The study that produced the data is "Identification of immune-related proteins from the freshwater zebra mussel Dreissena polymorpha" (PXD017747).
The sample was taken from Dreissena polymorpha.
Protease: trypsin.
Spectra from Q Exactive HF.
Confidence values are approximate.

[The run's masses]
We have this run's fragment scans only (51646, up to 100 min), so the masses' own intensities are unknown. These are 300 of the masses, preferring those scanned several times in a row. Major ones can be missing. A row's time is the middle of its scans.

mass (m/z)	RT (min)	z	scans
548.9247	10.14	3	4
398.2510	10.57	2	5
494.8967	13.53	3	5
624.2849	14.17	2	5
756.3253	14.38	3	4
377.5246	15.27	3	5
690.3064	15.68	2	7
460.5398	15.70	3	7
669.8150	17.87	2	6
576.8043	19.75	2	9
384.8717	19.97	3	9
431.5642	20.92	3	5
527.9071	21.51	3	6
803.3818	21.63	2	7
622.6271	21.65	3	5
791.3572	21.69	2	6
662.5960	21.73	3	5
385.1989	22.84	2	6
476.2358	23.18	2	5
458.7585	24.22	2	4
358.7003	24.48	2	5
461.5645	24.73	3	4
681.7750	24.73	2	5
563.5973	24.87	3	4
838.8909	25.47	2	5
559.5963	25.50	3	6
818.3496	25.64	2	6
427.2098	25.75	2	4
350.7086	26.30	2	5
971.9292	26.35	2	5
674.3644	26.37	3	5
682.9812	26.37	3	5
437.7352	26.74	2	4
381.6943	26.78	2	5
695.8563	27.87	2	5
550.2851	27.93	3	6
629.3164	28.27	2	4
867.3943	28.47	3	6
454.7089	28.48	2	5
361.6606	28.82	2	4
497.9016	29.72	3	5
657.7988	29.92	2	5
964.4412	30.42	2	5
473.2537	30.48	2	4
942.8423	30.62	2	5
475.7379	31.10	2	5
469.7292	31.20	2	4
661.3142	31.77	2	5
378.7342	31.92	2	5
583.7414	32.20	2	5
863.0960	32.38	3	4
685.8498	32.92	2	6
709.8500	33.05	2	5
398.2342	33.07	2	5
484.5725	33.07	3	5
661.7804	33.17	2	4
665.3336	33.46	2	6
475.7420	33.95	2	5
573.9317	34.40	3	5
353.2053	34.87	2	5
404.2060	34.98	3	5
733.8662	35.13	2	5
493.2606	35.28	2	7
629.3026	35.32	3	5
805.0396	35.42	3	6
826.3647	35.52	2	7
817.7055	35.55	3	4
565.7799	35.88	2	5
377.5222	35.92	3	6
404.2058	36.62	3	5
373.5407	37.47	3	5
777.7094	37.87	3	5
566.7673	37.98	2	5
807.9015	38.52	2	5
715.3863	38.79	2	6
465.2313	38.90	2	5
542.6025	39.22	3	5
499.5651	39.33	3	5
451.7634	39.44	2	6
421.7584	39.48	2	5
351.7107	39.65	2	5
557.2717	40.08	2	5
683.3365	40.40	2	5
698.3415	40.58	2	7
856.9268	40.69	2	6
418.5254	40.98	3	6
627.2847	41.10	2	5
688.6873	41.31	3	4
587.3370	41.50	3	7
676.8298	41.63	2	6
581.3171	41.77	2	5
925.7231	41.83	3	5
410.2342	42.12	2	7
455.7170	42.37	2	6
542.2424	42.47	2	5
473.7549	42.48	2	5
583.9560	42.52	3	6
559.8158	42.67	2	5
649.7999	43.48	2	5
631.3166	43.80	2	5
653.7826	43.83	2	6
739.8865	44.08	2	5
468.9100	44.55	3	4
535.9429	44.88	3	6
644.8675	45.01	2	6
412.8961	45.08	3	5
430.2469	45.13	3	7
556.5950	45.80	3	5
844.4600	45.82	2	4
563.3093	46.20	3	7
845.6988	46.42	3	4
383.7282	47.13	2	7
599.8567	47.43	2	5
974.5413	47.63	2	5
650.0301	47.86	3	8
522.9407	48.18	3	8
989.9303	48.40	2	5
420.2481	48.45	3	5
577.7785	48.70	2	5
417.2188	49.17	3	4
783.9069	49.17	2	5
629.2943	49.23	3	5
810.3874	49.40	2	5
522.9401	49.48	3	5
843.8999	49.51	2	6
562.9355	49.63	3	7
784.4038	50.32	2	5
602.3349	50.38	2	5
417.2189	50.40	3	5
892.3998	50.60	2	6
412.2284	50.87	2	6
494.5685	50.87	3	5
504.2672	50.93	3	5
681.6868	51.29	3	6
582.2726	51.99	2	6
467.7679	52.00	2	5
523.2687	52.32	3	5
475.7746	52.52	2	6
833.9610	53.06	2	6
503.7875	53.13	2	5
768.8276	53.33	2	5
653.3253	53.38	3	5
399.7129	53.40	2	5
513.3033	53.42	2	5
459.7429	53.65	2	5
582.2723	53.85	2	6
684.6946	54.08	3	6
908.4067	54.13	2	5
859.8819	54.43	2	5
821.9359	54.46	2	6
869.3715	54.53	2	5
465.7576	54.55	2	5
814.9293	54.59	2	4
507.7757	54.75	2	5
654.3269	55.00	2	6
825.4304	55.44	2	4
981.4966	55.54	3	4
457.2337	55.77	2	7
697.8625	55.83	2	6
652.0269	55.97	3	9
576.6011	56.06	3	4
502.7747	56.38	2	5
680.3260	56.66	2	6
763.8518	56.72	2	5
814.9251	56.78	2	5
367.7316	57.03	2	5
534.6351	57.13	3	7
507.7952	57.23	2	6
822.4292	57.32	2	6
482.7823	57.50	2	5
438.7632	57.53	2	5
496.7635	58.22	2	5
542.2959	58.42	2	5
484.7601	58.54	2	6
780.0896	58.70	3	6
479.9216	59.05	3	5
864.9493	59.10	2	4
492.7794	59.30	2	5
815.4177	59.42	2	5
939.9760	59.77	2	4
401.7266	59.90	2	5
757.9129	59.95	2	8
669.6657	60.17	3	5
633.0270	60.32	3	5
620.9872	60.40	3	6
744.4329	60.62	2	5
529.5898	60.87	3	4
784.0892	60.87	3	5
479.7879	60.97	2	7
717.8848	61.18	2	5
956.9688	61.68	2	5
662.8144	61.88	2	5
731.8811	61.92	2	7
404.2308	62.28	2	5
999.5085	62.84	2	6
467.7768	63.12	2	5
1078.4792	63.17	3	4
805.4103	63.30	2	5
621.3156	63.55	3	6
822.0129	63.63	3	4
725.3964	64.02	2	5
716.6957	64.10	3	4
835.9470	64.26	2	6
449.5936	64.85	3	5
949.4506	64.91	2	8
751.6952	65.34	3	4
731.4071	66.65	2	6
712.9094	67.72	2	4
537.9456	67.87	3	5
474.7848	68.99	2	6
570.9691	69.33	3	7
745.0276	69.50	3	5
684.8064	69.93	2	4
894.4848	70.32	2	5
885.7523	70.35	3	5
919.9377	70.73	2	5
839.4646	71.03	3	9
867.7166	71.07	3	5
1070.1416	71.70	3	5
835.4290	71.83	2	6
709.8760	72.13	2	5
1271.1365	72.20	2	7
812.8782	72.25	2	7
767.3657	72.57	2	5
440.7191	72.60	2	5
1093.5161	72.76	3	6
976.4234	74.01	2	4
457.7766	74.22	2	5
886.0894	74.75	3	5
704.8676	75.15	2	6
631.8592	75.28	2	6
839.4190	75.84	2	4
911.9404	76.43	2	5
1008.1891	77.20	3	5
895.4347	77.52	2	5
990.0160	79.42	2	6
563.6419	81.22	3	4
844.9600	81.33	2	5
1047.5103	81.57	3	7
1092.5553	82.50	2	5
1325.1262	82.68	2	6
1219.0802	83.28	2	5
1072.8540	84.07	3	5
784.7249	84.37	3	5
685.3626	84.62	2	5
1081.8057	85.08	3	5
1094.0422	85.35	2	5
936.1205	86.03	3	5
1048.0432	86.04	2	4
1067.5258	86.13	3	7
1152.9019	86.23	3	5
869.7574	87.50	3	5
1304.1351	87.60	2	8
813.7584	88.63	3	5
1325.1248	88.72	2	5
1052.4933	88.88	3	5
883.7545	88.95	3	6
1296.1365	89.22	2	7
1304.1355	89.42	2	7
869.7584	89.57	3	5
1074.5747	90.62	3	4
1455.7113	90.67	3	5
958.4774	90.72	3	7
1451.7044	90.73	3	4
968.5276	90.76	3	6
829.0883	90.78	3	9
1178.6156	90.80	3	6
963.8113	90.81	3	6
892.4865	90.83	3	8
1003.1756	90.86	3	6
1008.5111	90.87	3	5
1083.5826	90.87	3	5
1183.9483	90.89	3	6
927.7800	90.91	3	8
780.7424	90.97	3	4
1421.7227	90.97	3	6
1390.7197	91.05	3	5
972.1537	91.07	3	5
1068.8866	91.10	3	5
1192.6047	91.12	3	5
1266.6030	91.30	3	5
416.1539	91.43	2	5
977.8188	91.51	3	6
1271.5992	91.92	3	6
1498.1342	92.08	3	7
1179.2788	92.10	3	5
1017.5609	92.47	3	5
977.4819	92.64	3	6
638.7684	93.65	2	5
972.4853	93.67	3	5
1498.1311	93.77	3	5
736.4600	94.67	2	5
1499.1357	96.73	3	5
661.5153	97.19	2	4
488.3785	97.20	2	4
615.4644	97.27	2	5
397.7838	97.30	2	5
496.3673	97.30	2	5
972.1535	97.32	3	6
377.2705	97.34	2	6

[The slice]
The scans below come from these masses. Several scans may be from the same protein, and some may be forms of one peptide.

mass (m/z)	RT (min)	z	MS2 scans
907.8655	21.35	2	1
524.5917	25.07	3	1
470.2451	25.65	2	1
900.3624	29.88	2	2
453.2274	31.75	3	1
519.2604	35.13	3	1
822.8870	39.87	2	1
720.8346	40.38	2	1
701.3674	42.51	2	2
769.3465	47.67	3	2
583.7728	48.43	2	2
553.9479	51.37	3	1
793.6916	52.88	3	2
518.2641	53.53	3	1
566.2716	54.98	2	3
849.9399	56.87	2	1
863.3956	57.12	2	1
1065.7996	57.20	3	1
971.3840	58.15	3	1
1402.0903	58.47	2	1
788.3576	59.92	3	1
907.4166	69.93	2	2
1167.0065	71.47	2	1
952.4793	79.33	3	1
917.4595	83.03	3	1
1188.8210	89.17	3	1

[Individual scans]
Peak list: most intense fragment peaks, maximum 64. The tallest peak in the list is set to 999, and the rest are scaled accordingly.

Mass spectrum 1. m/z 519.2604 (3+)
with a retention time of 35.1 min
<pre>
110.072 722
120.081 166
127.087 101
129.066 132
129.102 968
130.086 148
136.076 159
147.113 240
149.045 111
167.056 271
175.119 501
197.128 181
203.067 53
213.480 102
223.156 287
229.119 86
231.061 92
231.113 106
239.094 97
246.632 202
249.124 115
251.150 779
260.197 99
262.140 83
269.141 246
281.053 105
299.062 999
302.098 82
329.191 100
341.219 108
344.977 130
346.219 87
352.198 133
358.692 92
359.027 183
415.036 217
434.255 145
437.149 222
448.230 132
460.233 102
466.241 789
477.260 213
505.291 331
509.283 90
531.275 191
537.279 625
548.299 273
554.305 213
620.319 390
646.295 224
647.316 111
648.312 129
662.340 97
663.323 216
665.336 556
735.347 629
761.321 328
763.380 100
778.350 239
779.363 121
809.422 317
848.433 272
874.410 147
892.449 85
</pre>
Matched peaks:
imm H	110.07
y1	175.12
internal DD-CO	203.07
a2	223.16
internal ID	229.12
internal DD	231.06
b2	251.15
b5(2+)	269.14
internal DDA	302.10
y2-NH3	329.19
y2	346.22
b3	352.20
b4-H2O	448.23
y3-NH3	460.23
b4	466.24
y3	477.26
a5	509.28
y4-NH3	531.28
b5	537.28
y4	548.30
y5-NH3	646.30
b6-NH3	648.31
y5	663.32
b6	665.34
y6-NH3	761.32
y6	778.35
y7-NH3	874.41
Candidates, best first:
#1 HLTNAQIDDAMK[Carbamyl]R	90%

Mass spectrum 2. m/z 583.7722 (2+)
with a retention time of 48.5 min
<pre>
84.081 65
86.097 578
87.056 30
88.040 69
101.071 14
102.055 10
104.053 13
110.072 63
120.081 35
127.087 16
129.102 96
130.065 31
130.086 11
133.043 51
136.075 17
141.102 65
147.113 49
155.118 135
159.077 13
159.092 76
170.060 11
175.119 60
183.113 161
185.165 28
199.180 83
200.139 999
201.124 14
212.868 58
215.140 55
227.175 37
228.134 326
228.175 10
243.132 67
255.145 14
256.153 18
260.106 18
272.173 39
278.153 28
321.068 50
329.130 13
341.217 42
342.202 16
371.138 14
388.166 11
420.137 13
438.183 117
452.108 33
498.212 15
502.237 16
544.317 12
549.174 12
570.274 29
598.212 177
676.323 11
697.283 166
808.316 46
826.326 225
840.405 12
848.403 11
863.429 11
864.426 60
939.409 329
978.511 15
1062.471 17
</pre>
Matched peaks:
imm K-NH3	84.08
imm L/I	86.10
a1	87.06
imm E	102.06
imm M	104.05
y1-H2O	129.10
y1-NH3	130.09
imm C(cam)	133.04
y1	147.11
internal II-CO	199.18
a2	200.14
internal IE-CO	215.14
internal II	227.18
b2	228.13
internal IE	243.13
internal VC[Carbamidomethyl]	260.11
y2	278.15
internal C[Carbamidomethyl]C[Carbamidomethyl]	321.07
b3	341.22
internal IEV	342.20
internal VC[Carbamidomethyl]C[Carbamidomethyl]	420.14
y3	438.18
internal C[Carbamidomethyl]C[Carbamidomethyl]M	452.11
internal IEVC[Carbamidomethyl]	502.24
y4	598.21
y5	697.28
y6-H2O	808.32
y6	826.33
y7	939.41
Candidates, best first:
#1 NIIEVC[Carbamidomethyl]C[Carbamidomethyl]MK	99%

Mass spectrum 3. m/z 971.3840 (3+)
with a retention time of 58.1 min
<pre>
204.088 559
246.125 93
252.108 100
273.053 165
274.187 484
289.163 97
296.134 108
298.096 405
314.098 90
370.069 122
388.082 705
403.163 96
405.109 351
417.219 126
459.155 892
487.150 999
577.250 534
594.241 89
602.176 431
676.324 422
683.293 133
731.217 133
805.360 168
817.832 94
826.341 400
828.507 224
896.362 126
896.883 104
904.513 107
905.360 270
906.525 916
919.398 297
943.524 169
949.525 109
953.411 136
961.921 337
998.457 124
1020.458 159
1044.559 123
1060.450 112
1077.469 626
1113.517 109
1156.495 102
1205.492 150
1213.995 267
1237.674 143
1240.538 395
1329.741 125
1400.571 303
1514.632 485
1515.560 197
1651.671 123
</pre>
Matched peaks:
internal HN	252.11
b2	273.05
y2	289.16
internal GTH	296.13
b3-H2O	370.07
b3	388.08
internal DEC[Carbamidomethyl]	405.11
y3	417.22
a4	459.16
b4	487.15
y4	577.25
b5	602.18
y5	676.32
b6	731.22
y6	805.36
y13-NH3(2+)	817.83
y13(2+)	826.34
y15-H2O(2+)	896.36
y15(2+)	905.36
y7	919.40
y16-NH3(2+)	953.41
y16(2+)	961.92
y8	1020.46
y9-NH3	1060.45
y9	1077.47
y10	1240.54
y11	1400.57
y12	1514.63
y13	1651.67
Candidates, best first:
#1 C[Pyro-carbamidomethyl]EDVDEC[Carbamidomethyl]VIGTHNC[Carbamidomethyl]YGTNEVC[Carbamidomethyl]QNR	75%

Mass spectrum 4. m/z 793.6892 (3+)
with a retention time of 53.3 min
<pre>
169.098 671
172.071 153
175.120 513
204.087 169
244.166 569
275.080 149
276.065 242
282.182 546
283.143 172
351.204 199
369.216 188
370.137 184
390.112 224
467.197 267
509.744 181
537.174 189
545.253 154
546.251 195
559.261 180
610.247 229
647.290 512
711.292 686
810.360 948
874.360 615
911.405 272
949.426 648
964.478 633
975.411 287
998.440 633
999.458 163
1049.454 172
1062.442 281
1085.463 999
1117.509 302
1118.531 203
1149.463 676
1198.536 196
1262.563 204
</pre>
Matched peaks:
y1	175.12
b2	276.07
internal LPA	282.18
internal PALS	369.22
b3	390.11
b4	537.17
y4-CH4SO	546.25
b10(2+)	559.26
y4	610.25
y5	711.29
y6-CH4SO	810.36
y6	874.36
y7-CH4SO	911.41
b8	949.43
y7	975.41
y8-CH4SO	998.44
y8	1062.44
b10	1117.51
y9	1149.46
y10	1262.56
Candidates, best first:
#1 C[Carbamidomethyl]DNFKGNLPALSSTYTQM[Oxidation]C[Carbamidomethyl]R	99%

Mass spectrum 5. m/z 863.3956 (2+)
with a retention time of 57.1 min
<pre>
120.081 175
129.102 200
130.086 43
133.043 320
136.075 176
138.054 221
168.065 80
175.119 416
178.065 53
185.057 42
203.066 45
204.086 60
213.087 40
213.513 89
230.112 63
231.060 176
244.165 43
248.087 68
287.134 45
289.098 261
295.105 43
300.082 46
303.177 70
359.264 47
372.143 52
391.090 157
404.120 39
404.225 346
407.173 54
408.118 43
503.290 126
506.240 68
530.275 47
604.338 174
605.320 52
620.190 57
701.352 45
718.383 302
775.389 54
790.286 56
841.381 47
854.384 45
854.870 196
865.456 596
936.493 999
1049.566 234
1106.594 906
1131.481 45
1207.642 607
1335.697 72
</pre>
Matched peaks:
imm F	120.08
imm C(cam)	133.04
y1	175.12
a2	203.07
internal QT	230.11
b2	231.06
internal QTG	287.13
internal C[Carbamidomethyl]Q	289.10
y2	303.18
b3	391.09
internal DC[Carbamidomethyl]Q	404.12
y3	404.23
y4	503.29
y5	604.34
b5	620.19
y6-NH3	701.35
y6	718.38
precursor-H2O(2+)	854.38
precursor-NH3(2+)	854.87
y7	865.46
y8	936.49
y9	1049.57
y10	1106.59
y11	1207.64
y12	1335.70
Candidates, best first:
#1 DDC[Carbamidomethyl]QTGLAFNTVTQR	99%

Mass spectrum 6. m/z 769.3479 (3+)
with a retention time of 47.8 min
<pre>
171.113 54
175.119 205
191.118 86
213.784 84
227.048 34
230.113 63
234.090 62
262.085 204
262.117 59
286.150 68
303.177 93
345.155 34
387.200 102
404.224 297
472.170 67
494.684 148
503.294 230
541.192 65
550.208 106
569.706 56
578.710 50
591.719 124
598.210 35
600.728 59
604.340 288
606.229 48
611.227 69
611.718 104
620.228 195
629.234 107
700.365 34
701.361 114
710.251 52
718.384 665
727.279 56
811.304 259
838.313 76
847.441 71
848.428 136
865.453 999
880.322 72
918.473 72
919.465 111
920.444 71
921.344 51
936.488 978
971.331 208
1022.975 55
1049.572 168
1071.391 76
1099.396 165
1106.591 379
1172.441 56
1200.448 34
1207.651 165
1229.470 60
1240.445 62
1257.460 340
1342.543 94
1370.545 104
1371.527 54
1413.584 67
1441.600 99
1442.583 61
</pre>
Relative to scan 5, this peptide measures about 580.25 Da heavier. The peaks in common include scan 5's y4, y5, y6, y7, y8, y9, y10 and y11. Moved by the same mass: that scan's b2 to 811.30 (b6 here), b3 to 971.33 (b7 here), b5 to 1200.45 (b9 here).
Matched peaks:
internal GL	171.11
y1	175.12
internal QT	230.11
a2	234.09
b2	262.09
internal FN	262.12
y2-NH3	286.15
y2	303.18
y3-NH3	387.20
y3	404.22
y4	503.29
b8-H2O(2+)	541.19
b9-H2O(2+)	591.72
b9(2+)	600.73
y5	604.34
b10-H2O(2+)	620.23
b10(2+)	629.23
y6-NH3	701.36
y6	718.38
b6	811.30
y7-H2O	847.44
y7-NH3	848.43
y7	865.45
y8-H2O	918.47
y8-NH3	919.47
y8	936.49
b7	971.33
y17(2+)	1022.98
y9	1049.57
a8	1071.39
b8	1099.40
y10	1106.59
a9	1172.44
b9	1200.45
y11	1207.65
a10	1229.47
b10-NH3	1240.45
b10	1257.46
a11	1342.54
b11	1370.55
Candidates, best first:
#1 TC[Carbamidomethyl]YRDDC[Carbamidomethyl]QTGLAFNTVTQR	99%

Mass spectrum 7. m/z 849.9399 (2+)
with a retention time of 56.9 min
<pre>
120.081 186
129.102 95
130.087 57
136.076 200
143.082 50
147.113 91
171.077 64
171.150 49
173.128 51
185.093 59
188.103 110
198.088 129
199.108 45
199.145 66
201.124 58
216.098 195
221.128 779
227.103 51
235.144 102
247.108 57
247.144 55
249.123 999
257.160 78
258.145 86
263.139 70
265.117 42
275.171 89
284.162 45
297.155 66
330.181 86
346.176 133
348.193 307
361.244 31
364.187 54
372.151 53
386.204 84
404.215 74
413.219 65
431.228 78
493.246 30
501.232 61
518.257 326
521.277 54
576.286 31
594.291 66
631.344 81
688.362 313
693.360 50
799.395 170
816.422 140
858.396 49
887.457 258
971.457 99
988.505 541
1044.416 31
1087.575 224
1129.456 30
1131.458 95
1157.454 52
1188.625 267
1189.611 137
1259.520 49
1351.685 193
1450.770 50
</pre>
Matched peaks:
imm F	120.08
y1-H2O	129.10
y1-NH3	130.09
imm Y	136.08
y1	147.11
internal TV-CO	173.13
internal TV	201.12
a2	221.13
internal VY-CO	235.14
internal YT-H2O	247.11
internal FV	247.14
b2	249.12
y2-H2O	257.16
y2-NH3	258.15
internal VY	263.14
internal YT	265.12
y2	275.17
b3-H2O	330.18
internal VYT-H2O	346.18
b3	348.19
internal VYT	364.19
internal NEQ	372.15
y3-H2O	386.20
y3	404.22
b4-H2O	493.25
y4-NH3	501.23
y4	518.26
b5-H2O	594.29
y5	631.34
y6	688.36
b6-H2O	693.36
y7-NH3	799.40
y7	816.42
y8	887.46
y9	988.51
y10	1087.58
y11	1188.63
y12	1351.69
Candidates, best first:
#1 TFVYTVTAQGINEQK	99%

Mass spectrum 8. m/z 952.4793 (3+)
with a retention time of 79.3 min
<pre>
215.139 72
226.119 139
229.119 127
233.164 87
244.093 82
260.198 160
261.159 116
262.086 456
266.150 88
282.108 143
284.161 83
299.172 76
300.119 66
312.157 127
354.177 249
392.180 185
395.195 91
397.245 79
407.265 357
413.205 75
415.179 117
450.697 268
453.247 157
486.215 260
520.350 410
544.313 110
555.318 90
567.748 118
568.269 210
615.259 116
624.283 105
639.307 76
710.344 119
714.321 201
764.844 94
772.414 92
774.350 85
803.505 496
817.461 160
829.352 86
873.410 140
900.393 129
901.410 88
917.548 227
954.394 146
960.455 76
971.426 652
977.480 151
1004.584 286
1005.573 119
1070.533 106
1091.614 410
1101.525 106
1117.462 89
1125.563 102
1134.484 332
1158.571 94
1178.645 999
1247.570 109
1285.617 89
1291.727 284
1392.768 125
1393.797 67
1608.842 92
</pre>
Matched peaks:
internal TI	215.14
internal PQ	226.12
internal LD	229.12
internal IF-CO	233.16
y2	260.20
internal IF	261.16
b2	262.09
internal PSV-H2O	266.15
internal PSV	284.16
internal PQQ	354.18
internal YLD	392.18
internal PSVI	397.25
y3	407.27
internal PQQV	453.25
y4	520.35
internal PSVIF	544.31
internal PQQVD	568.27
b5	615.26
internal PQQVDA	639.31
b6	714.32
y7	803.51
b7	829.35
b8	900.39
y8	917.55
b9-NH3	954.39
b9	971.43
y9	1004.58
y10	1091.61
b10-NH3	1117.46
b10	1134.48
y11	1178.65
b11	1247.57
y12	1291.73
y13	1392.77
y15	1608.84
Candidates, best first:
#1 NM[Oxidation]PQQVDAAYLDTTISSSNPSVIFIK	99%

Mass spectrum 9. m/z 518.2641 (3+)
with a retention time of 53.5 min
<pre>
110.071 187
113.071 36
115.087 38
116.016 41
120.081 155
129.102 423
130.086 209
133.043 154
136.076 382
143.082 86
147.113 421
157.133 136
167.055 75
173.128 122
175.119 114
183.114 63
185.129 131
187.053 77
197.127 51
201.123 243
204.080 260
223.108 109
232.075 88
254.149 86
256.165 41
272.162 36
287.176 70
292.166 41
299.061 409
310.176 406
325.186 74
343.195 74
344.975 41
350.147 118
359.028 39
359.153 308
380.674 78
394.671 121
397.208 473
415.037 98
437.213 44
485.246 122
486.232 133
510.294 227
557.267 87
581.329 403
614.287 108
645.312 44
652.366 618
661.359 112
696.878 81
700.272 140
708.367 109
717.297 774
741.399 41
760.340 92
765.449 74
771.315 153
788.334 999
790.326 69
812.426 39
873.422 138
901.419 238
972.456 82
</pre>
Matched peaks:
internal AA-CO	115.09
y1-H2O	129.10
y1-NH3	130.09
a1	133.04
imm Y	136.08
internal AA	143.08
y1	147.11
internal AL-CO	157.13
internal LS-CO	173.13
internal LS-H2O	183.11
internal AL	185.13
internal LS	201.12
a2	204.08
b2	232.08
internal ALS-H2O	254.15
internal ALA	256.17
internal ALS	272.16
y2-H2O	292.17
y2	310.18
internal AALS	343.20
b6-H2O(2+)	350.15
b6(2+)	359.15
b7(2+)	394.67
y3	397.21
internal VRDD	486.23
y4	510.29
y5	581.33
y6	652.37
y12(2+)	661.36
y13(2+)	696.88
b6-NH3	700.27
b6	717.30
a7	760.34
y7	765.45
b7-NH3	771.32
b7	788.33
a8	873.42
b8	901.42
b9	972.46
Candidates, best first:
#1 C[Carbamidomethyl]AVRDDALAALSYK	99%

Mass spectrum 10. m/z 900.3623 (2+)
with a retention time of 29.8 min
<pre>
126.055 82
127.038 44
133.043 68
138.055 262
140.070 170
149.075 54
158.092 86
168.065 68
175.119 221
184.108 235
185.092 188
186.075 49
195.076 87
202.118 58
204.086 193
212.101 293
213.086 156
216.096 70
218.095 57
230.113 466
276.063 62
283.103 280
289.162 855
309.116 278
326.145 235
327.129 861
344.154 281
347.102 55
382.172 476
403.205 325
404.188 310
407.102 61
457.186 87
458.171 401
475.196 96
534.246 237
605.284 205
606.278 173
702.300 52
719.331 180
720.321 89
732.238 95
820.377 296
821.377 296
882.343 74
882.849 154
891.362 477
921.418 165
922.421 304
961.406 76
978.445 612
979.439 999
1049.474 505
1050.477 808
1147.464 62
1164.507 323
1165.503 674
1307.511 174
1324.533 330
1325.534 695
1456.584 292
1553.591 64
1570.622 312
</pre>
Matched peaks: no ion series assigned
Candidates, best first: unassigned

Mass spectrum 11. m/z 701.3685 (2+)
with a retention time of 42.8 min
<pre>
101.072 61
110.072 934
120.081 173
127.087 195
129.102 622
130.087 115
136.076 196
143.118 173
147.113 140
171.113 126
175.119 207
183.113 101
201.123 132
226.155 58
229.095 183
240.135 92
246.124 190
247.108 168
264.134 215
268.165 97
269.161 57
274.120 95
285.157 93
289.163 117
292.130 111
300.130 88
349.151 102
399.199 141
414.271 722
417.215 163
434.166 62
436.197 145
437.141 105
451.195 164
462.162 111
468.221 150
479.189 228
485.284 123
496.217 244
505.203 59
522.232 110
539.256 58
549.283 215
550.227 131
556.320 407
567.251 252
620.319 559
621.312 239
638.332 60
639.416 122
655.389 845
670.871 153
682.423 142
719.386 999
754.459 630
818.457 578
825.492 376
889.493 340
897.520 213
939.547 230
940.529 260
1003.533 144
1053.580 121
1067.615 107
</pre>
Matched peaks:
a2	143.12
b2	171.11
y1	175.12
b3	285.16
y2	289.16
internal NNA	300.13
b4	399.20
y3	436.20
y4-CH4SO	485.28
b5-NH3	496.22
y4	549.28
y5-CH4SO	556.32
b6-NH3	567.25
y5	620.32
y6-CH4SO	655.39
y6	719.39
y7-CH4SO	754.46
y7	818.46
y8-CH4SO	825.49
y8	889.49
y9	1003.53
y10-CH4SO	1053.58
Candidates, best first:
#1 IGNNNAVVALM[Oxidation]NR	99%

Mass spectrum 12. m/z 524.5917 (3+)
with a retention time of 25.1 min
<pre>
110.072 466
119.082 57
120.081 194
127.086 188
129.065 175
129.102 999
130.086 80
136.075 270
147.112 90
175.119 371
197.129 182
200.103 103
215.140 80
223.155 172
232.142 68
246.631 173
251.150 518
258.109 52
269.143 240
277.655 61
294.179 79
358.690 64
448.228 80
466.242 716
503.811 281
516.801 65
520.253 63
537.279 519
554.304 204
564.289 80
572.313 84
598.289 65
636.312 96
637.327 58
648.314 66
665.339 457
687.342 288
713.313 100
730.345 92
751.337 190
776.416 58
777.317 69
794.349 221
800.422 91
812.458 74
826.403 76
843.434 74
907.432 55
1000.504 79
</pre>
Relative to scan 1, this peptide measures about 15.99 Da heavier. Recurring here: scan 1's b2, b4, b5, b5(2+), b6 and y1. Shifted by that mass: scan 1's y4 to 564.29, y6 to 794.35.
Matched peaks:
imm H	110.07
y1	175.12
internal LT-H2O	197.13
internal AQ	200.10
internal LT	215.14
a2	223.16
b2	251.15
b5(2+)	269.14
b4-H2O	448.23
b4	466.24
b5-NH3	520.25
b5	537.28
y4	564.29
b6-NH3	648.31
b6	665.34
y6-CH4SO	730.35
y6-NH3	777.32
y6	794.35
y7-CH4SO	843.43
y7	907.43
Candidates, best first:
#1 HLTNAQIDDAM[Oxidation]K[Carbamyl]R	90%

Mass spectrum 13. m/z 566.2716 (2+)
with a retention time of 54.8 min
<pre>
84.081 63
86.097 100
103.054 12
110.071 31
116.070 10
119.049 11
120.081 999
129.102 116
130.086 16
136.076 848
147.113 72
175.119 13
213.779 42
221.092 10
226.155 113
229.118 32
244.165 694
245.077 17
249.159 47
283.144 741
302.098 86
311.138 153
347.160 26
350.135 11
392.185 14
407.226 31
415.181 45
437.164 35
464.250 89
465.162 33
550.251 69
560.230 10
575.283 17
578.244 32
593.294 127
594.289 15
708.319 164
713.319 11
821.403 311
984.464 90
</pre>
Matched peaks:
imm K-NH3	84.08
imm L/I	86.10
imm F	120.08
y1-H2O	129.10
y1-NH3	130.09
imm Y	136.08
y1	147.11
internal GY	221.09
y2-H2O	226.16
internal LD	229.12
y2	244.17
internal DE	245.08
a2	283.14
internal DEG	302.10
b2	311.14
internal EGY	350.14
y3	407.23
internal LDEG	415.18
y4	464.25
internal DEGY	465.16
y5-H2O	575.28
y5	593.29
y6	708.32
y7	821.40
y8	984.46
Candidates, best first:
#1 FYLDEGYPK	99%

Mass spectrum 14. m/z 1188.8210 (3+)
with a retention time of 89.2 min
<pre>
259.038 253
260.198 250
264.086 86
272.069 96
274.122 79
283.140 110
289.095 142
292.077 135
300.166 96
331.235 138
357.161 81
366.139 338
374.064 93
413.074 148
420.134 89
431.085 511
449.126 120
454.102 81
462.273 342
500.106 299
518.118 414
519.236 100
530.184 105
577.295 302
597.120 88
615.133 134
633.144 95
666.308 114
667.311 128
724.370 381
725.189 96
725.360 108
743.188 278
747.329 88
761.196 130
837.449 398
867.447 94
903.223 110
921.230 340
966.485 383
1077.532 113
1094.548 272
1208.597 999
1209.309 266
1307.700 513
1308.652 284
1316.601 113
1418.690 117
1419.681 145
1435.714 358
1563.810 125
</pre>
Matched peaks:
y2	260.20
internal C[Carbamidomethyl]I	274.12
internal QC[Carbamidomethyl]	289.10
y3	331.24
internal C[Carbamidomethyl]QC[Carbamidomethyl]	449.13
y4	462.27
y5	577.30
y6	724.37
b7-NH3	761.20
y7	837.45
b8-NH3	921.23
y8	966.49
y9-NH3	1077.53
y9	1094.55
y10	1208.60
b10-NH3	1209.31
y12-NH3	1418.69
y12	1435.71
y13	1563.81
Candidates, best first:
#1 C[Carbamidomethyl]DDGSDQC[Carbamidomethyl]QC[Carbamidomethyl]M[Oxidation]HSQ[Deamidated]C[Carbamidomethyl]IKQVNQELFDMALK with an M+2 precursor	35%
#2 C[Carbamidomethyl]DDGSDQC[Carbamidomethyl]Q[Deamidated]C[Carbamidomethyl]M[Oxidation]HSQC[Carbamidomethyl]IKQVNQELFDMALK with an M+2 precursor	25%
#3 C[Carbamidomethyl]DDGSDQC[Carbamidomethyl]QC[Carbamidomethyl]M[Oxidation]HSQC[Carbamidomethyl]IKQVNQELFDMALK with an M+3 precursor	15%
#4 C[Carbamidomethyl]DDGSDQ[Deamidated]C[Carbamidomethyl]QC[Carbamidomethyl]M[Oxidation]HSQC[Carbamidomethyl]IKQVNQELFDMALK with an M+2 precursor	15%

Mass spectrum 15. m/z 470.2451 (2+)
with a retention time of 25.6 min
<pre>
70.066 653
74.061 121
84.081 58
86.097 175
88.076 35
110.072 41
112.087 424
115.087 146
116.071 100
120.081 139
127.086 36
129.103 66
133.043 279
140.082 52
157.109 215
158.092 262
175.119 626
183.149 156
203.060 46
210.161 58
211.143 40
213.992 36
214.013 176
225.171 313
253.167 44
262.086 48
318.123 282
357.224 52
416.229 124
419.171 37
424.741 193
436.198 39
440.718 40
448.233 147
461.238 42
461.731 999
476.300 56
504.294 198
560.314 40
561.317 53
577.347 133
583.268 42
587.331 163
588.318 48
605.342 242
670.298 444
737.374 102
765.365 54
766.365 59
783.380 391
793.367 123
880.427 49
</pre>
Matched peaks:
imm T	74.06
imm L/I	86.10
imm R-NH3	112.09
imm F	120.08
imm C(cam)	133.04
y1-H2O	157.11
y1-NH3	158.09
y1	175.12
b2-NH3	253.17
internal TC[Carbamidomethyl]	262.09
y2-NH3	318.12
b3	357.22
y3-NH3	419.17
y3	436.20
precursor-H2O(2+)	461.24
precursor-NH3(2+)	461.73
a4	476.30
b4	504.29
a5	577.35
y4	583.27
b5-H2O	587.33
b5-NH3	588.32
b5	605.34
y5	670.30
a6	737.37
b6	765.37
y6	783.38
Candidates, best first:
#1 RLSFTC[Carbamidomethyl]R	99%

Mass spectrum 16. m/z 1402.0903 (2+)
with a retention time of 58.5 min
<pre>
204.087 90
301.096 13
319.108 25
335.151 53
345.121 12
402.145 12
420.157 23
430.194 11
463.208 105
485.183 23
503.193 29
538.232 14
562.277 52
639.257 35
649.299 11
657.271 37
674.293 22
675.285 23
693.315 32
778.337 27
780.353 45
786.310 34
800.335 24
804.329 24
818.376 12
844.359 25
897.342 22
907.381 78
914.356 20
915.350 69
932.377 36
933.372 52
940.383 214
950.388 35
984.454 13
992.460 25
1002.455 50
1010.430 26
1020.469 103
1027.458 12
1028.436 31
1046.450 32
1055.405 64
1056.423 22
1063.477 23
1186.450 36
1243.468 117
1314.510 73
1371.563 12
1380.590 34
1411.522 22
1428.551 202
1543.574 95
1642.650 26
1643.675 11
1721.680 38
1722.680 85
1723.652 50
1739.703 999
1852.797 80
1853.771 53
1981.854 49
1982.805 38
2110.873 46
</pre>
Matched peaks: no ion series assigned
Candidates, best first: not identified

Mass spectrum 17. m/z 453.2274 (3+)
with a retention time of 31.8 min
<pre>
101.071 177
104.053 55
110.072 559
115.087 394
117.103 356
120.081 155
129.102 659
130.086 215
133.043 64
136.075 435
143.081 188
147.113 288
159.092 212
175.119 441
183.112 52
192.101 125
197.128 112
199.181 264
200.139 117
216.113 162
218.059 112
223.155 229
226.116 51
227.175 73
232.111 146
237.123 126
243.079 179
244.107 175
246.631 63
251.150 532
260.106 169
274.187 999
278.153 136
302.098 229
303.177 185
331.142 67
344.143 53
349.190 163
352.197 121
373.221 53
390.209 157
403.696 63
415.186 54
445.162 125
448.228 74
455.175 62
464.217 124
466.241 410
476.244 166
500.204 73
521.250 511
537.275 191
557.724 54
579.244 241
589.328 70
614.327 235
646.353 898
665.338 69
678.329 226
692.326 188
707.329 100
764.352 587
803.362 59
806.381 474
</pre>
Matched peaks:
imm Q	101.07
imm M	104.05
imm H	110.07
y1-H2O	129.10
y1-NH3	130.09
y1	147.11
a2	223.16
b2	251.15
y2	278.15
internal DDA	302.10
internal IDD	344.14
y3	349.19
b3	352.20
b4-H2O	448.23
y4	464.22
b4	466.24
b5	537.28
y5	579.24
b6	665.34
y6	692.33
y7-NH3	803.36
Candidates, best first:
#1 HLTNAQIDDAMK with an M+1 precursor	99%

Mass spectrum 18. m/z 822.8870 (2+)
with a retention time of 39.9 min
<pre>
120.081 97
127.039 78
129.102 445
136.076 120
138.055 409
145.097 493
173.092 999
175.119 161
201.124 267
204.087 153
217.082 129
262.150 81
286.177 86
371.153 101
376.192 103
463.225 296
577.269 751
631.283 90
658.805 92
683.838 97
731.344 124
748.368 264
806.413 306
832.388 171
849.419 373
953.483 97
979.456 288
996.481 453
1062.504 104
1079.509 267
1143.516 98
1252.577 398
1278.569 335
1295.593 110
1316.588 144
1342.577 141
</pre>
Matched peaks:
imm F	120.08
a2	145.10
b2	173.09
y1	175.12
internal IS	201.12
internal SE	217.08
y2	262.15
b3	286.18
y3	376.19
y4	463.23
y5	577.27
b6-H2O	631.28
y6-NH3	731.34
y6	748.37
y7-NH3	832.39
y7	849.42
y8-NH3	979.46
y8	996.48
y9	1143.52
y11-CH4SO	1295.59
y11-NH3	1342.58
Candidates, best first:
#1 TAISEM[Oxidation]FTK[Carbamyl]NSNSR	90%

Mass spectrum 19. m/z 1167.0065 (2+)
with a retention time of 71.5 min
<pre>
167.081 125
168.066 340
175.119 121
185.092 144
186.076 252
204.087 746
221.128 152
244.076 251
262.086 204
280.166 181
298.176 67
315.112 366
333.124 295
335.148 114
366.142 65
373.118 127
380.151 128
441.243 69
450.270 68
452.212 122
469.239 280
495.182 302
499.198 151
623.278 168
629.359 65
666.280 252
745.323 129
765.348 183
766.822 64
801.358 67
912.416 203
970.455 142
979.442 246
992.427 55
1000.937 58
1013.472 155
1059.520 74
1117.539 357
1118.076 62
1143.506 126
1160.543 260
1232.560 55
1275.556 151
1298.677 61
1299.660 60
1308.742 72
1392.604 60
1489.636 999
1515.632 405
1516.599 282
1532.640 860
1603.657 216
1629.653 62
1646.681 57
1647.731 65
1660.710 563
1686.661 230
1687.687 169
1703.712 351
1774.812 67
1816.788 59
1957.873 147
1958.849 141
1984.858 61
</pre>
Matched peaks:
internal PS-H2O	167.08
y1	175.12
internal PS	185.09
b2-H2O	244.08
b2	262.09
internal PSI-H2O	280.17
internal PSI	298.18
b3-H2O	315.11
b3	333.12
y2	335.15
internal PC[Carbamidomethyl]D	373.12
internal PSIGN	469.24
y3	495.18
b5-H2O	499.20
y4	666.28
y5	765.35
y11(2+)	766.82
b8	801.36
y6	912.42
y16-NH3(2+)	992.43
y16(2+)	1000.94
y7	1013.47
y8-NH3	1143.51
y8	1160.54
y9	1275.56
y11-NH3	1515.63
y11	1532.64
y12-NH3	1629.65
y12	1646.68
y13-NH3	1686.66
y13	1703.71
y14	1816.79
Candidates, best first:
#1 C[Carbamidomethyl]TAPSIGNPC[Carbamidomethyl]DFTFVK[Carbamyl]C[Carbamidomethyl]C[Carbamidomethyl]R	90%

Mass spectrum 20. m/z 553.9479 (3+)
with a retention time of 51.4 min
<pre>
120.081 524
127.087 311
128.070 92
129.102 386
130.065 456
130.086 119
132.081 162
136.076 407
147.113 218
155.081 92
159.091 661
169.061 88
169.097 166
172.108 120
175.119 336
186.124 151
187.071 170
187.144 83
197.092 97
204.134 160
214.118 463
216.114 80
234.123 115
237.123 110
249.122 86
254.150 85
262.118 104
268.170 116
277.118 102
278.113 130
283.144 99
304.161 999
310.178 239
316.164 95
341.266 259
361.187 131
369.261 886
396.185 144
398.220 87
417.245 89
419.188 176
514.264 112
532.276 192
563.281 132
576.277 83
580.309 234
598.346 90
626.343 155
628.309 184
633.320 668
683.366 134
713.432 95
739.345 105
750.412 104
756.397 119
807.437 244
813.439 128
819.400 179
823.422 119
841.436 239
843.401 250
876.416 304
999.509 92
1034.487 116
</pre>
Matched peaks:
b2-NH3(2+)	127.09
imm W	159.09
y1	175.12
y2	304.16
a3	341.27
b3	369.26
y3	419.19
b9(2+)	514.26
y4	532.28
a5	598.35
b5	626.34
y5	633.32
b6	683.37
a8	813.44
y6	819.40
b8-H2O	823.42
b8	841.44
y7	876.42
y9	1034.49
Candidates, best first:
#1 RIVPC[Carbamidomethyl]GTGWTLDER	99%

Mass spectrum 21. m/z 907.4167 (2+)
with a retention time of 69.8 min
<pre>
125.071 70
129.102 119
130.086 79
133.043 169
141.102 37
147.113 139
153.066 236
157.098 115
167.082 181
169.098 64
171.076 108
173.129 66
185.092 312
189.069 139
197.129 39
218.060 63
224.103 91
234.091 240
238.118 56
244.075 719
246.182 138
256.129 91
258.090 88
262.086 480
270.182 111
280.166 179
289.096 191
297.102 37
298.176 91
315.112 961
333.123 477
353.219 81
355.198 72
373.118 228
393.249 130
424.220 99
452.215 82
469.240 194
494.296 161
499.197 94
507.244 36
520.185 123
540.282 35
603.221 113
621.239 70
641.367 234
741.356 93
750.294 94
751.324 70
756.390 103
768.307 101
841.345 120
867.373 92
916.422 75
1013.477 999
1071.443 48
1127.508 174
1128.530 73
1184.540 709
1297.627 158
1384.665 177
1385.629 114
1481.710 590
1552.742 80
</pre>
Against scan 19, the neutral mass is about 519.18 Da lighter. The peaks in common include that scan's b2 and b3. Shifted by that mass, divided by the ion's charge: scan 19's y7 to 494.30 (y4 here), y8 to 641.37 (y5 here), y9 to 756.39 (y6 here), y11 to 1013.48 (y8 here), y11(2+) to 507.24 (y8(2+) here).
Matched peaks:
y1-H2O	129.10
y1-NH3	130.09
a1	133.04
internal AP-CO	141.10
y1	147.11
internal PS-CO	157.10
internal PS-H2O	167.08
internal AP	169.10
internal PS	185.09
a2	234.09
internal APS-H2O	238.12
b2-H2O	244.08
y2	246.18
internal APS	256.13
internal PC[Carbamidomethyl]	258.09
b2	262.09
internal PSI-H2O	280.17
internal PSI	298.18
b3-H2O	315.11
b3	333.12
internal PSIG	355.20
internal PC[Carbamidomethyl]D	373.12
y3	393.25
internal PSIGN	469.24
y4	494.30
b5-H2O	499.20
y8(2+)	507.24
internal PC[Carbamidomethyl]DF	520.19
y5	641.37
y13(2+)	741.36
y6	756.39
internal PC[Carbamidomethyl]DFTF	768.31
y7	916.42
y8	1013.48
y9	1127.51
y10	1184.54
y11	1297.63
y12	1384.67
y13	1481.71
y14	1552.74
Candidates, best first:
#1 C[Carbamidomethyl]TAPSIGNPC[Carbamidomethyl]DFTFVK	99%

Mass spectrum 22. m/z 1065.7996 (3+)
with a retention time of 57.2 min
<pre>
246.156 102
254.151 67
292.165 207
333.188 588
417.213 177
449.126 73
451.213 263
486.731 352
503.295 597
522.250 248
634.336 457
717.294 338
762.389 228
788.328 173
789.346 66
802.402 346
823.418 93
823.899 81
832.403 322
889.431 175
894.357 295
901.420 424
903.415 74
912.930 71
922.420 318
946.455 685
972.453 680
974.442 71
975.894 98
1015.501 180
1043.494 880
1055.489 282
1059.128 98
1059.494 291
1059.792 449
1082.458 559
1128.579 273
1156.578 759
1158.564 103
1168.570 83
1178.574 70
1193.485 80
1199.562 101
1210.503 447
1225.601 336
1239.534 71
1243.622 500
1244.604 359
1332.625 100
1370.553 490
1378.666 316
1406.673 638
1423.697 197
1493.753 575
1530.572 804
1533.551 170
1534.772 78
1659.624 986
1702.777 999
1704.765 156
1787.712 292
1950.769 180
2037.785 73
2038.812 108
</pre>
Matched peaks:
y2	246.16
internal YK	292.17
y3	333.19
internal C[Carbamidomethyl]C[Carbamidomethyl]Q	449.13
b8(2+)	451.21
b9(2+)	486.73
y5	503.30
b10(2+)	522.25
y6	634.34
b6	717.29
y7	762.39
b7	788.33
b15-NH3(2+)	823.90
b15(2+)	832.40
y14(2+)	894.36
b8	901.42
b16-H2O(2+)	903.42
y8	922.42
b9	972.45
y15(2+)	975.89
a10	1015.50
b10	1043.49
precursor-H2O(3+)	1059.13
y9	1082.46
a11	1128.58
b11	1156.58
y10-NH3	1193.49
y10	1210.50
b12-H2O	1225.60
b12	1243.62
y11	1370.55
b13	1406.67
y12	1530.57
b14	1534.77
y13	1659.62
y14	1787.71
y15	1950.77
y16	2037.79
Candidates, best first:
#1 C[Carbamidomethyl]AVRDDALAALSYKEC[Carbamidomethyl]C[Carbamidomethyl]QC[Carbamidomethyl]C[Carbamidomethyl]QMGLSAR with an M+2 precursor	99%

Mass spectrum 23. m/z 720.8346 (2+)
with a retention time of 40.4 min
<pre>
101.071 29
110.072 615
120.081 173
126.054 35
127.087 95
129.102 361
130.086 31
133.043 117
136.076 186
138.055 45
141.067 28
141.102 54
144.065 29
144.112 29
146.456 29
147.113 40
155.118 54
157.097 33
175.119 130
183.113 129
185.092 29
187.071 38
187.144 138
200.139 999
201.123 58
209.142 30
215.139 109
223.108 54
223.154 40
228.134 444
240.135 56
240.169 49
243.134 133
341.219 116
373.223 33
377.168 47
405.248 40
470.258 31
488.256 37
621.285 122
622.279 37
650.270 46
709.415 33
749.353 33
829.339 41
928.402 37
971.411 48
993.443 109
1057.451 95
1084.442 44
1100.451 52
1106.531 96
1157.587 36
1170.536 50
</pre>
Against scan 2, this peptide measures about 274.12 Da heavier. Recurring here: that scan's b2, b3 and y1. Moved by the same mass: that scan's y5 to 971.41 (y7 here), y6 to 1100.45 (y8 here).
Matched peaks:
y1-H2O	129.10
y1-NH3	130.09
imm C(cam)	133.04
y1	147.11
a2	200.14
b2	228.13
b3	341.22
y3	405.25
b4	470.26
y7	971.41
y8	1100.45
Candidates, best first:
#1 NIIEVC[Carbamidomethyl]C[Carbamidomethyl]M[Oxidation]K[Carbamyl]SK	65%

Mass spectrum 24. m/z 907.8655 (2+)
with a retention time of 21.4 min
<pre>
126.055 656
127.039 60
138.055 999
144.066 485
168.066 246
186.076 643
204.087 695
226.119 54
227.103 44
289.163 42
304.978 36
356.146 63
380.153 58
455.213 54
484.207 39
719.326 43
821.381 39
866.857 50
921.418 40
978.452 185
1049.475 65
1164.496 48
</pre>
Matched peaks:
y3	289.16
y7	719.33
y9	921.42
y10	978.45
y11	1049.48
y12	1164.50
Candidates, best first:
#1 QTNM[Oxidation]C[Carbamidomethyl]DAGTTNAMNGGR	90%

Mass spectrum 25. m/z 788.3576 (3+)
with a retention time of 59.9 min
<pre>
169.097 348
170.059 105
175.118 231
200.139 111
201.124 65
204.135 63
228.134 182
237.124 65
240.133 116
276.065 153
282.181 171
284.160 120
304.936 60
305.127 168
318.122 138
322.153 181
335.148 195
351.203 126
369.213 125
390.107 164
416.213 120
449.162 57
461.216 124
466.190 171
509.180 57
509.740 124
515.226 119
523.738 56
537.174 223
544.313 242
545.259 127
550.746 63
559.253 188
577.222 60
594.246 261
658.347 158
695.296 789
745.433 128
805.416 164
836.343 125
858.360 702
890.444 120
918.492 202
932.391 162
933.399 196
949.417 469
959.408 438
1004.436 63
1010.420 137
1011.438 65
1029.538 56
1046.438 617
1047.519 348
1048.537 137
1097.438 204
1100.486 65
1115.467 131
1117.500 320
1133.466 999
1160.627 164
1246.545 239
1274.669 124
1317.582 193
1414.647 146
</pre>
Relative to scan 4, the neutral mass is about 15.99 Da lighter. The peaks in common include scan 4's b2, b3, b4, b8, b10, b10(2+) and y1. Moved by the same mass: that scan's y4 to 594.25, y5 to 695.30, y6 to 858.36, y7 to 959.41, y8 to 1046.44.
Matched peaks:
internal PA	169.10
y1	175.12
internal NL-CO	200.14
internal LS	201.12
internal NL	228.13
b2	276.07
internal LPA	282.18
y2-NH3	318.12
y2	335.15
internal PALS	369.21
b3	390.11
y3-NH3	449.16
y3	466.19
a4	509.18
b9-NH3(2+)	515.23
b9(2+)	523.74
b4	537.17
b10-NH3(2+)	550.75
b10(2+)	559.25
y4-NH3	577.22
y4	594.25
y5	695.30
b7	836.34
y6	858.36
b8-NH3	932.39
b8	949.42
y7	959.41
y8	1046.44
b10-NH3	1100.49
y9-H2O	1115.47
b10	1117.50
y9	1133.47
y10	1246.55
y11	1317.58
y12	1414.65
Candidates, best first:
#1 C[Carbamidomethyl]DNFKGNLPALSSTYTQMC[Carbamidomethyl]R	99%
Probably mixed in: STLNIEIFNPKGDK (2+, m/z 788.43): b4 416.21, y6 658.35, y7 805.42, b8 918.49, y10 1160.63, y11 1274.67

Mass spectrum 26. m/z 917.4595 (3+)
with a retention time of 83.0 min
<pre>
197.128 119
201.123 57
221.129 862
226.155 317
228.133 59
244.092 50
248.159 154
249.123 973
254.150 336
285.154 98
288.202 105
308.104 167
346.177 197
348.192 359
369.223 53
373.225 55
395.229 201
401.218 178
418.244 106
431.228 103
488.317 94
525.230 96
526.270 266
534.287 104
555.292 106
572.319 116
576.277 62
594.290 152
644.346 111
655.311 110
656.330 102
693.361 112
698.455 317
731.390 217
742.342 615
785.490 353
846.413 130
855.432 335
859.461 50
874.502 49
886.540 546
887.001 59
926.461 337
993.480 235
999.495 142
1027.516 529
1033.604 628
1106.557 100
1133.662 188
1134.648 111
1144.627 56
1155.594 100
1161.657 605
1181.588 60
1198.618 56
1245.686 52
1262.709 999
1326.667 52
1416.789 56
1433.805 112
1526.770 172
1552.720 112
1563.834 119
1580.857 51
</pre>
Compared with scan 7, this peptide measures about 1051.49 Da heavier. The peaks in common include that scan's b2 and b3. Moved by the same mass: scan 7's y1 to 1198.62 (y10 here), y2 to 1326.67 (y11 here).
Matched peaks:
a2	221.13
y2	248.16
b2	249.12
internal GIN	285.15
b3	348.19
y3	395.23
y4	526.27
b5-H2O	594.29
y5	655.31
b6-H2O	693.36
y6	742.34
y7	855.43
y8	926.46
y9	1027.52
y10-NH3	1181.59
y10	1198.62
y11	1326.67
y13-NH3	1552.72
Candidates, best first:
#1 TFVYTVTAQGINEQK[Carbamyl]TAISEMFTK	90%

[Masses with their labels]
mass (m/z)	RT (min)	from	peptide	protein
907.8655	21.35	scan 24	QTNM[Oxidation]C[Carbamidomethyl]DAGTTNAMNGGR	EGF-like domain-containing protein (A0A9D4MSG1)
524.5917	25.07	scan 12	HLTNAQIDDAM[Oxidation]K[Carbamyl]R	Peptidase metallopeptidase domain-containing protein (A0A9D4CDF6)
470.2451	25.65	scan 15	RLSFTC[Carbamidomethyl]R	EGF-like domain-containing protein (A0A9D4MSG1)
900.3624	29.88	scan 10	unlabelled	-
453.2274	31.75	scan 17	HLTNAQIDDAMK with an M+1 precursor	Peptidase metallopeptidase domain-containing protein (A0A9D4CDF6)
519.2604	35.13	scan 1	HLTNAQIDDAMK[Carbamyl]R	Peptidase metallopeptidase domain-containing protein (A0A9D4CDF6)
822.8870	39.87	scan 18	TAISEM[Oxidation]FTK[Carbamyl]NSNSR	Peptidase metallopeptidase domain-containing protein (A0A9D4CDF6)
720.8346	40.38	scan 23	NIIEVC[Carbamidomethyl]C[Carbamidomethyl]M[Oxidation]K[Carbamyl]SK (uncertain)	EGF-like domain-containing protein (A0A9D4MSG1), if the peptide is right
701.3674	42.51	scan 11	IGNNNAVVALM[Oxidation]NR	EGF-like domain-containing protein (A0A9D4MSG1)
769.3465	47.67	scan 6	TC[Carbamidomethyl]YRDDC[Carbamidomethyl]QTGLAFNTVTQR	EGF-like domain-containing protein (A0A9D4MSG1)
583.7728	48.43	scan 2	NIIEVC[Carbamidomethyl]C[Carbamidomethyl]MK	EGF-like domain-containing protein (A0A9D4MSG1)
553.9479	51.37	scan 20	RIVPC[Carbamidomethyl]GTGWTLDER	EGF-like domain-containing protein (A0A9D4MSG1)
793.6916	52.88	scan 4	C[Carbamidomethyl]DNFKGNLPALSSTYTQM[Oxidation]C[Carbamidomethyl]R	EGF-like domain-containing protein (A0A9D4MSG1)
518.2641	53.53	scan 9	C[Carbamidomethyl]AVRDDALAALSYK	EGF-like domain-containing protein (A0A9D4MSG1)
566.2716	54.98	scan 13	FYLDEGYPK	Peptidase metallopeptidase domain-containing protein (A0A9D4CDF6)
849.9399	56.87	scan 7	TFVYTVTAQGINEQK	Peptidase metallopeptidase domain-containing protein (A0A9D4CDF6)
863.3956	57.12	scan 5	DDC[Carbamidomethyl]QTGLAFNTVTQR	EGF-like domain-containing protein (A0A9D4MSG1)
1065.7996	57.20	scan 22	C[Carbamidomethyl]AVRDDALAALSYKEC[Carbamidomethyl]C[Carbamidomethyl]QC[Carbamidomethyl]C[Carbamidomethyl]QMGLSAR with an M+2 precursor	EGF-like domain-containing protein (A0A9D4MSG1)
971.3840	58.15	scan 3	C[Pyro-carbamidomethyl]EDVDEC[Carbamidomethyl]VIGTHNC[Carbamidomethyl]YGTNEVC[Carbamidomethyl]QNR (uncertain)	EGF-like domain-containing protein (A0A9D4MSG1), if the peptide is right
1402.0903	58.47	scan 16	unlabelled	-
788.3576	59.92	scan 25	C[Carbamidomethyl]DNFKGNLPALSSTYTQMC[Carbamidomethyl]R	EGF-like domain-containing protein (A0A9D4MSG1)
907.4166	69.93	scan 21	C[Carbamidomethyl]TAPSIGNPC[Carbamidomethyl]DFTFVK	EGF-like domain-containing protein (A0A9D4MSG1)
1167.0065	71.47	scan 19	C[Carbamidomethyl]TAPSIGNPC[Carbamidomethyl]DFTFVK[Carbamyl]C[Carbamidomethyl]C[Carbamidomethyl]R	EGF-like domain-containing protein (A0A9D4MSG1)
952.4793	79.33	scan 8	NM[Oxidation]PQQVDAAYLDTTISSSNPSVIFIK	Peptidase metallopeptidase domain-containing protein (A0A9D4CDF6)
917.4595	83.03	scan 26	TFVYTVTAQGINEQK[Carbamyl]TAISEMFTK	Peptidase metallopeptidase domain-containing protein (A0A9D4CDF6)
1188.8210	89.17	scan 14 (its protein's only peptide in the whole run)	C[Carbamidomethyl]DDGSDQC[Carbamidomethyl]QC[Carbamidomethyl]M[Oxidation]HSQ[Deamidated]C[Carbamidomethyl]IKQVNQELFDMALK with an M+2 precursor (uncertain)	Alpha-macroglobulin receptor-binding domain-containing protein (A0A9D4NQT8) (rests on one peptide)

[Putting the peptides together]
- Scans 1, 7, 8, 12, 13, 17, 18 and 26: 7 peptides of Peptidase metallopeptidase domain-containing protein (DPMN_064345, A0A9D4CDF6). These scans cover residues 145-157, 340-368, 409-417 and 475-500 of its 533 residues.
- Scans 2, 4, 5, 6, 9, 11, 15, 19, 20, 21, 22, 24 and 25: 12 peptides of EGF-like domain-containing protein (DPMN_004896, A0A9D4MSG1). These scans cover residues 43-71, 74-117, 123-141, 210-228, 303-316, 650-656 and 727-739 of its 903 residues. Scans 3 and 23 may belong here too.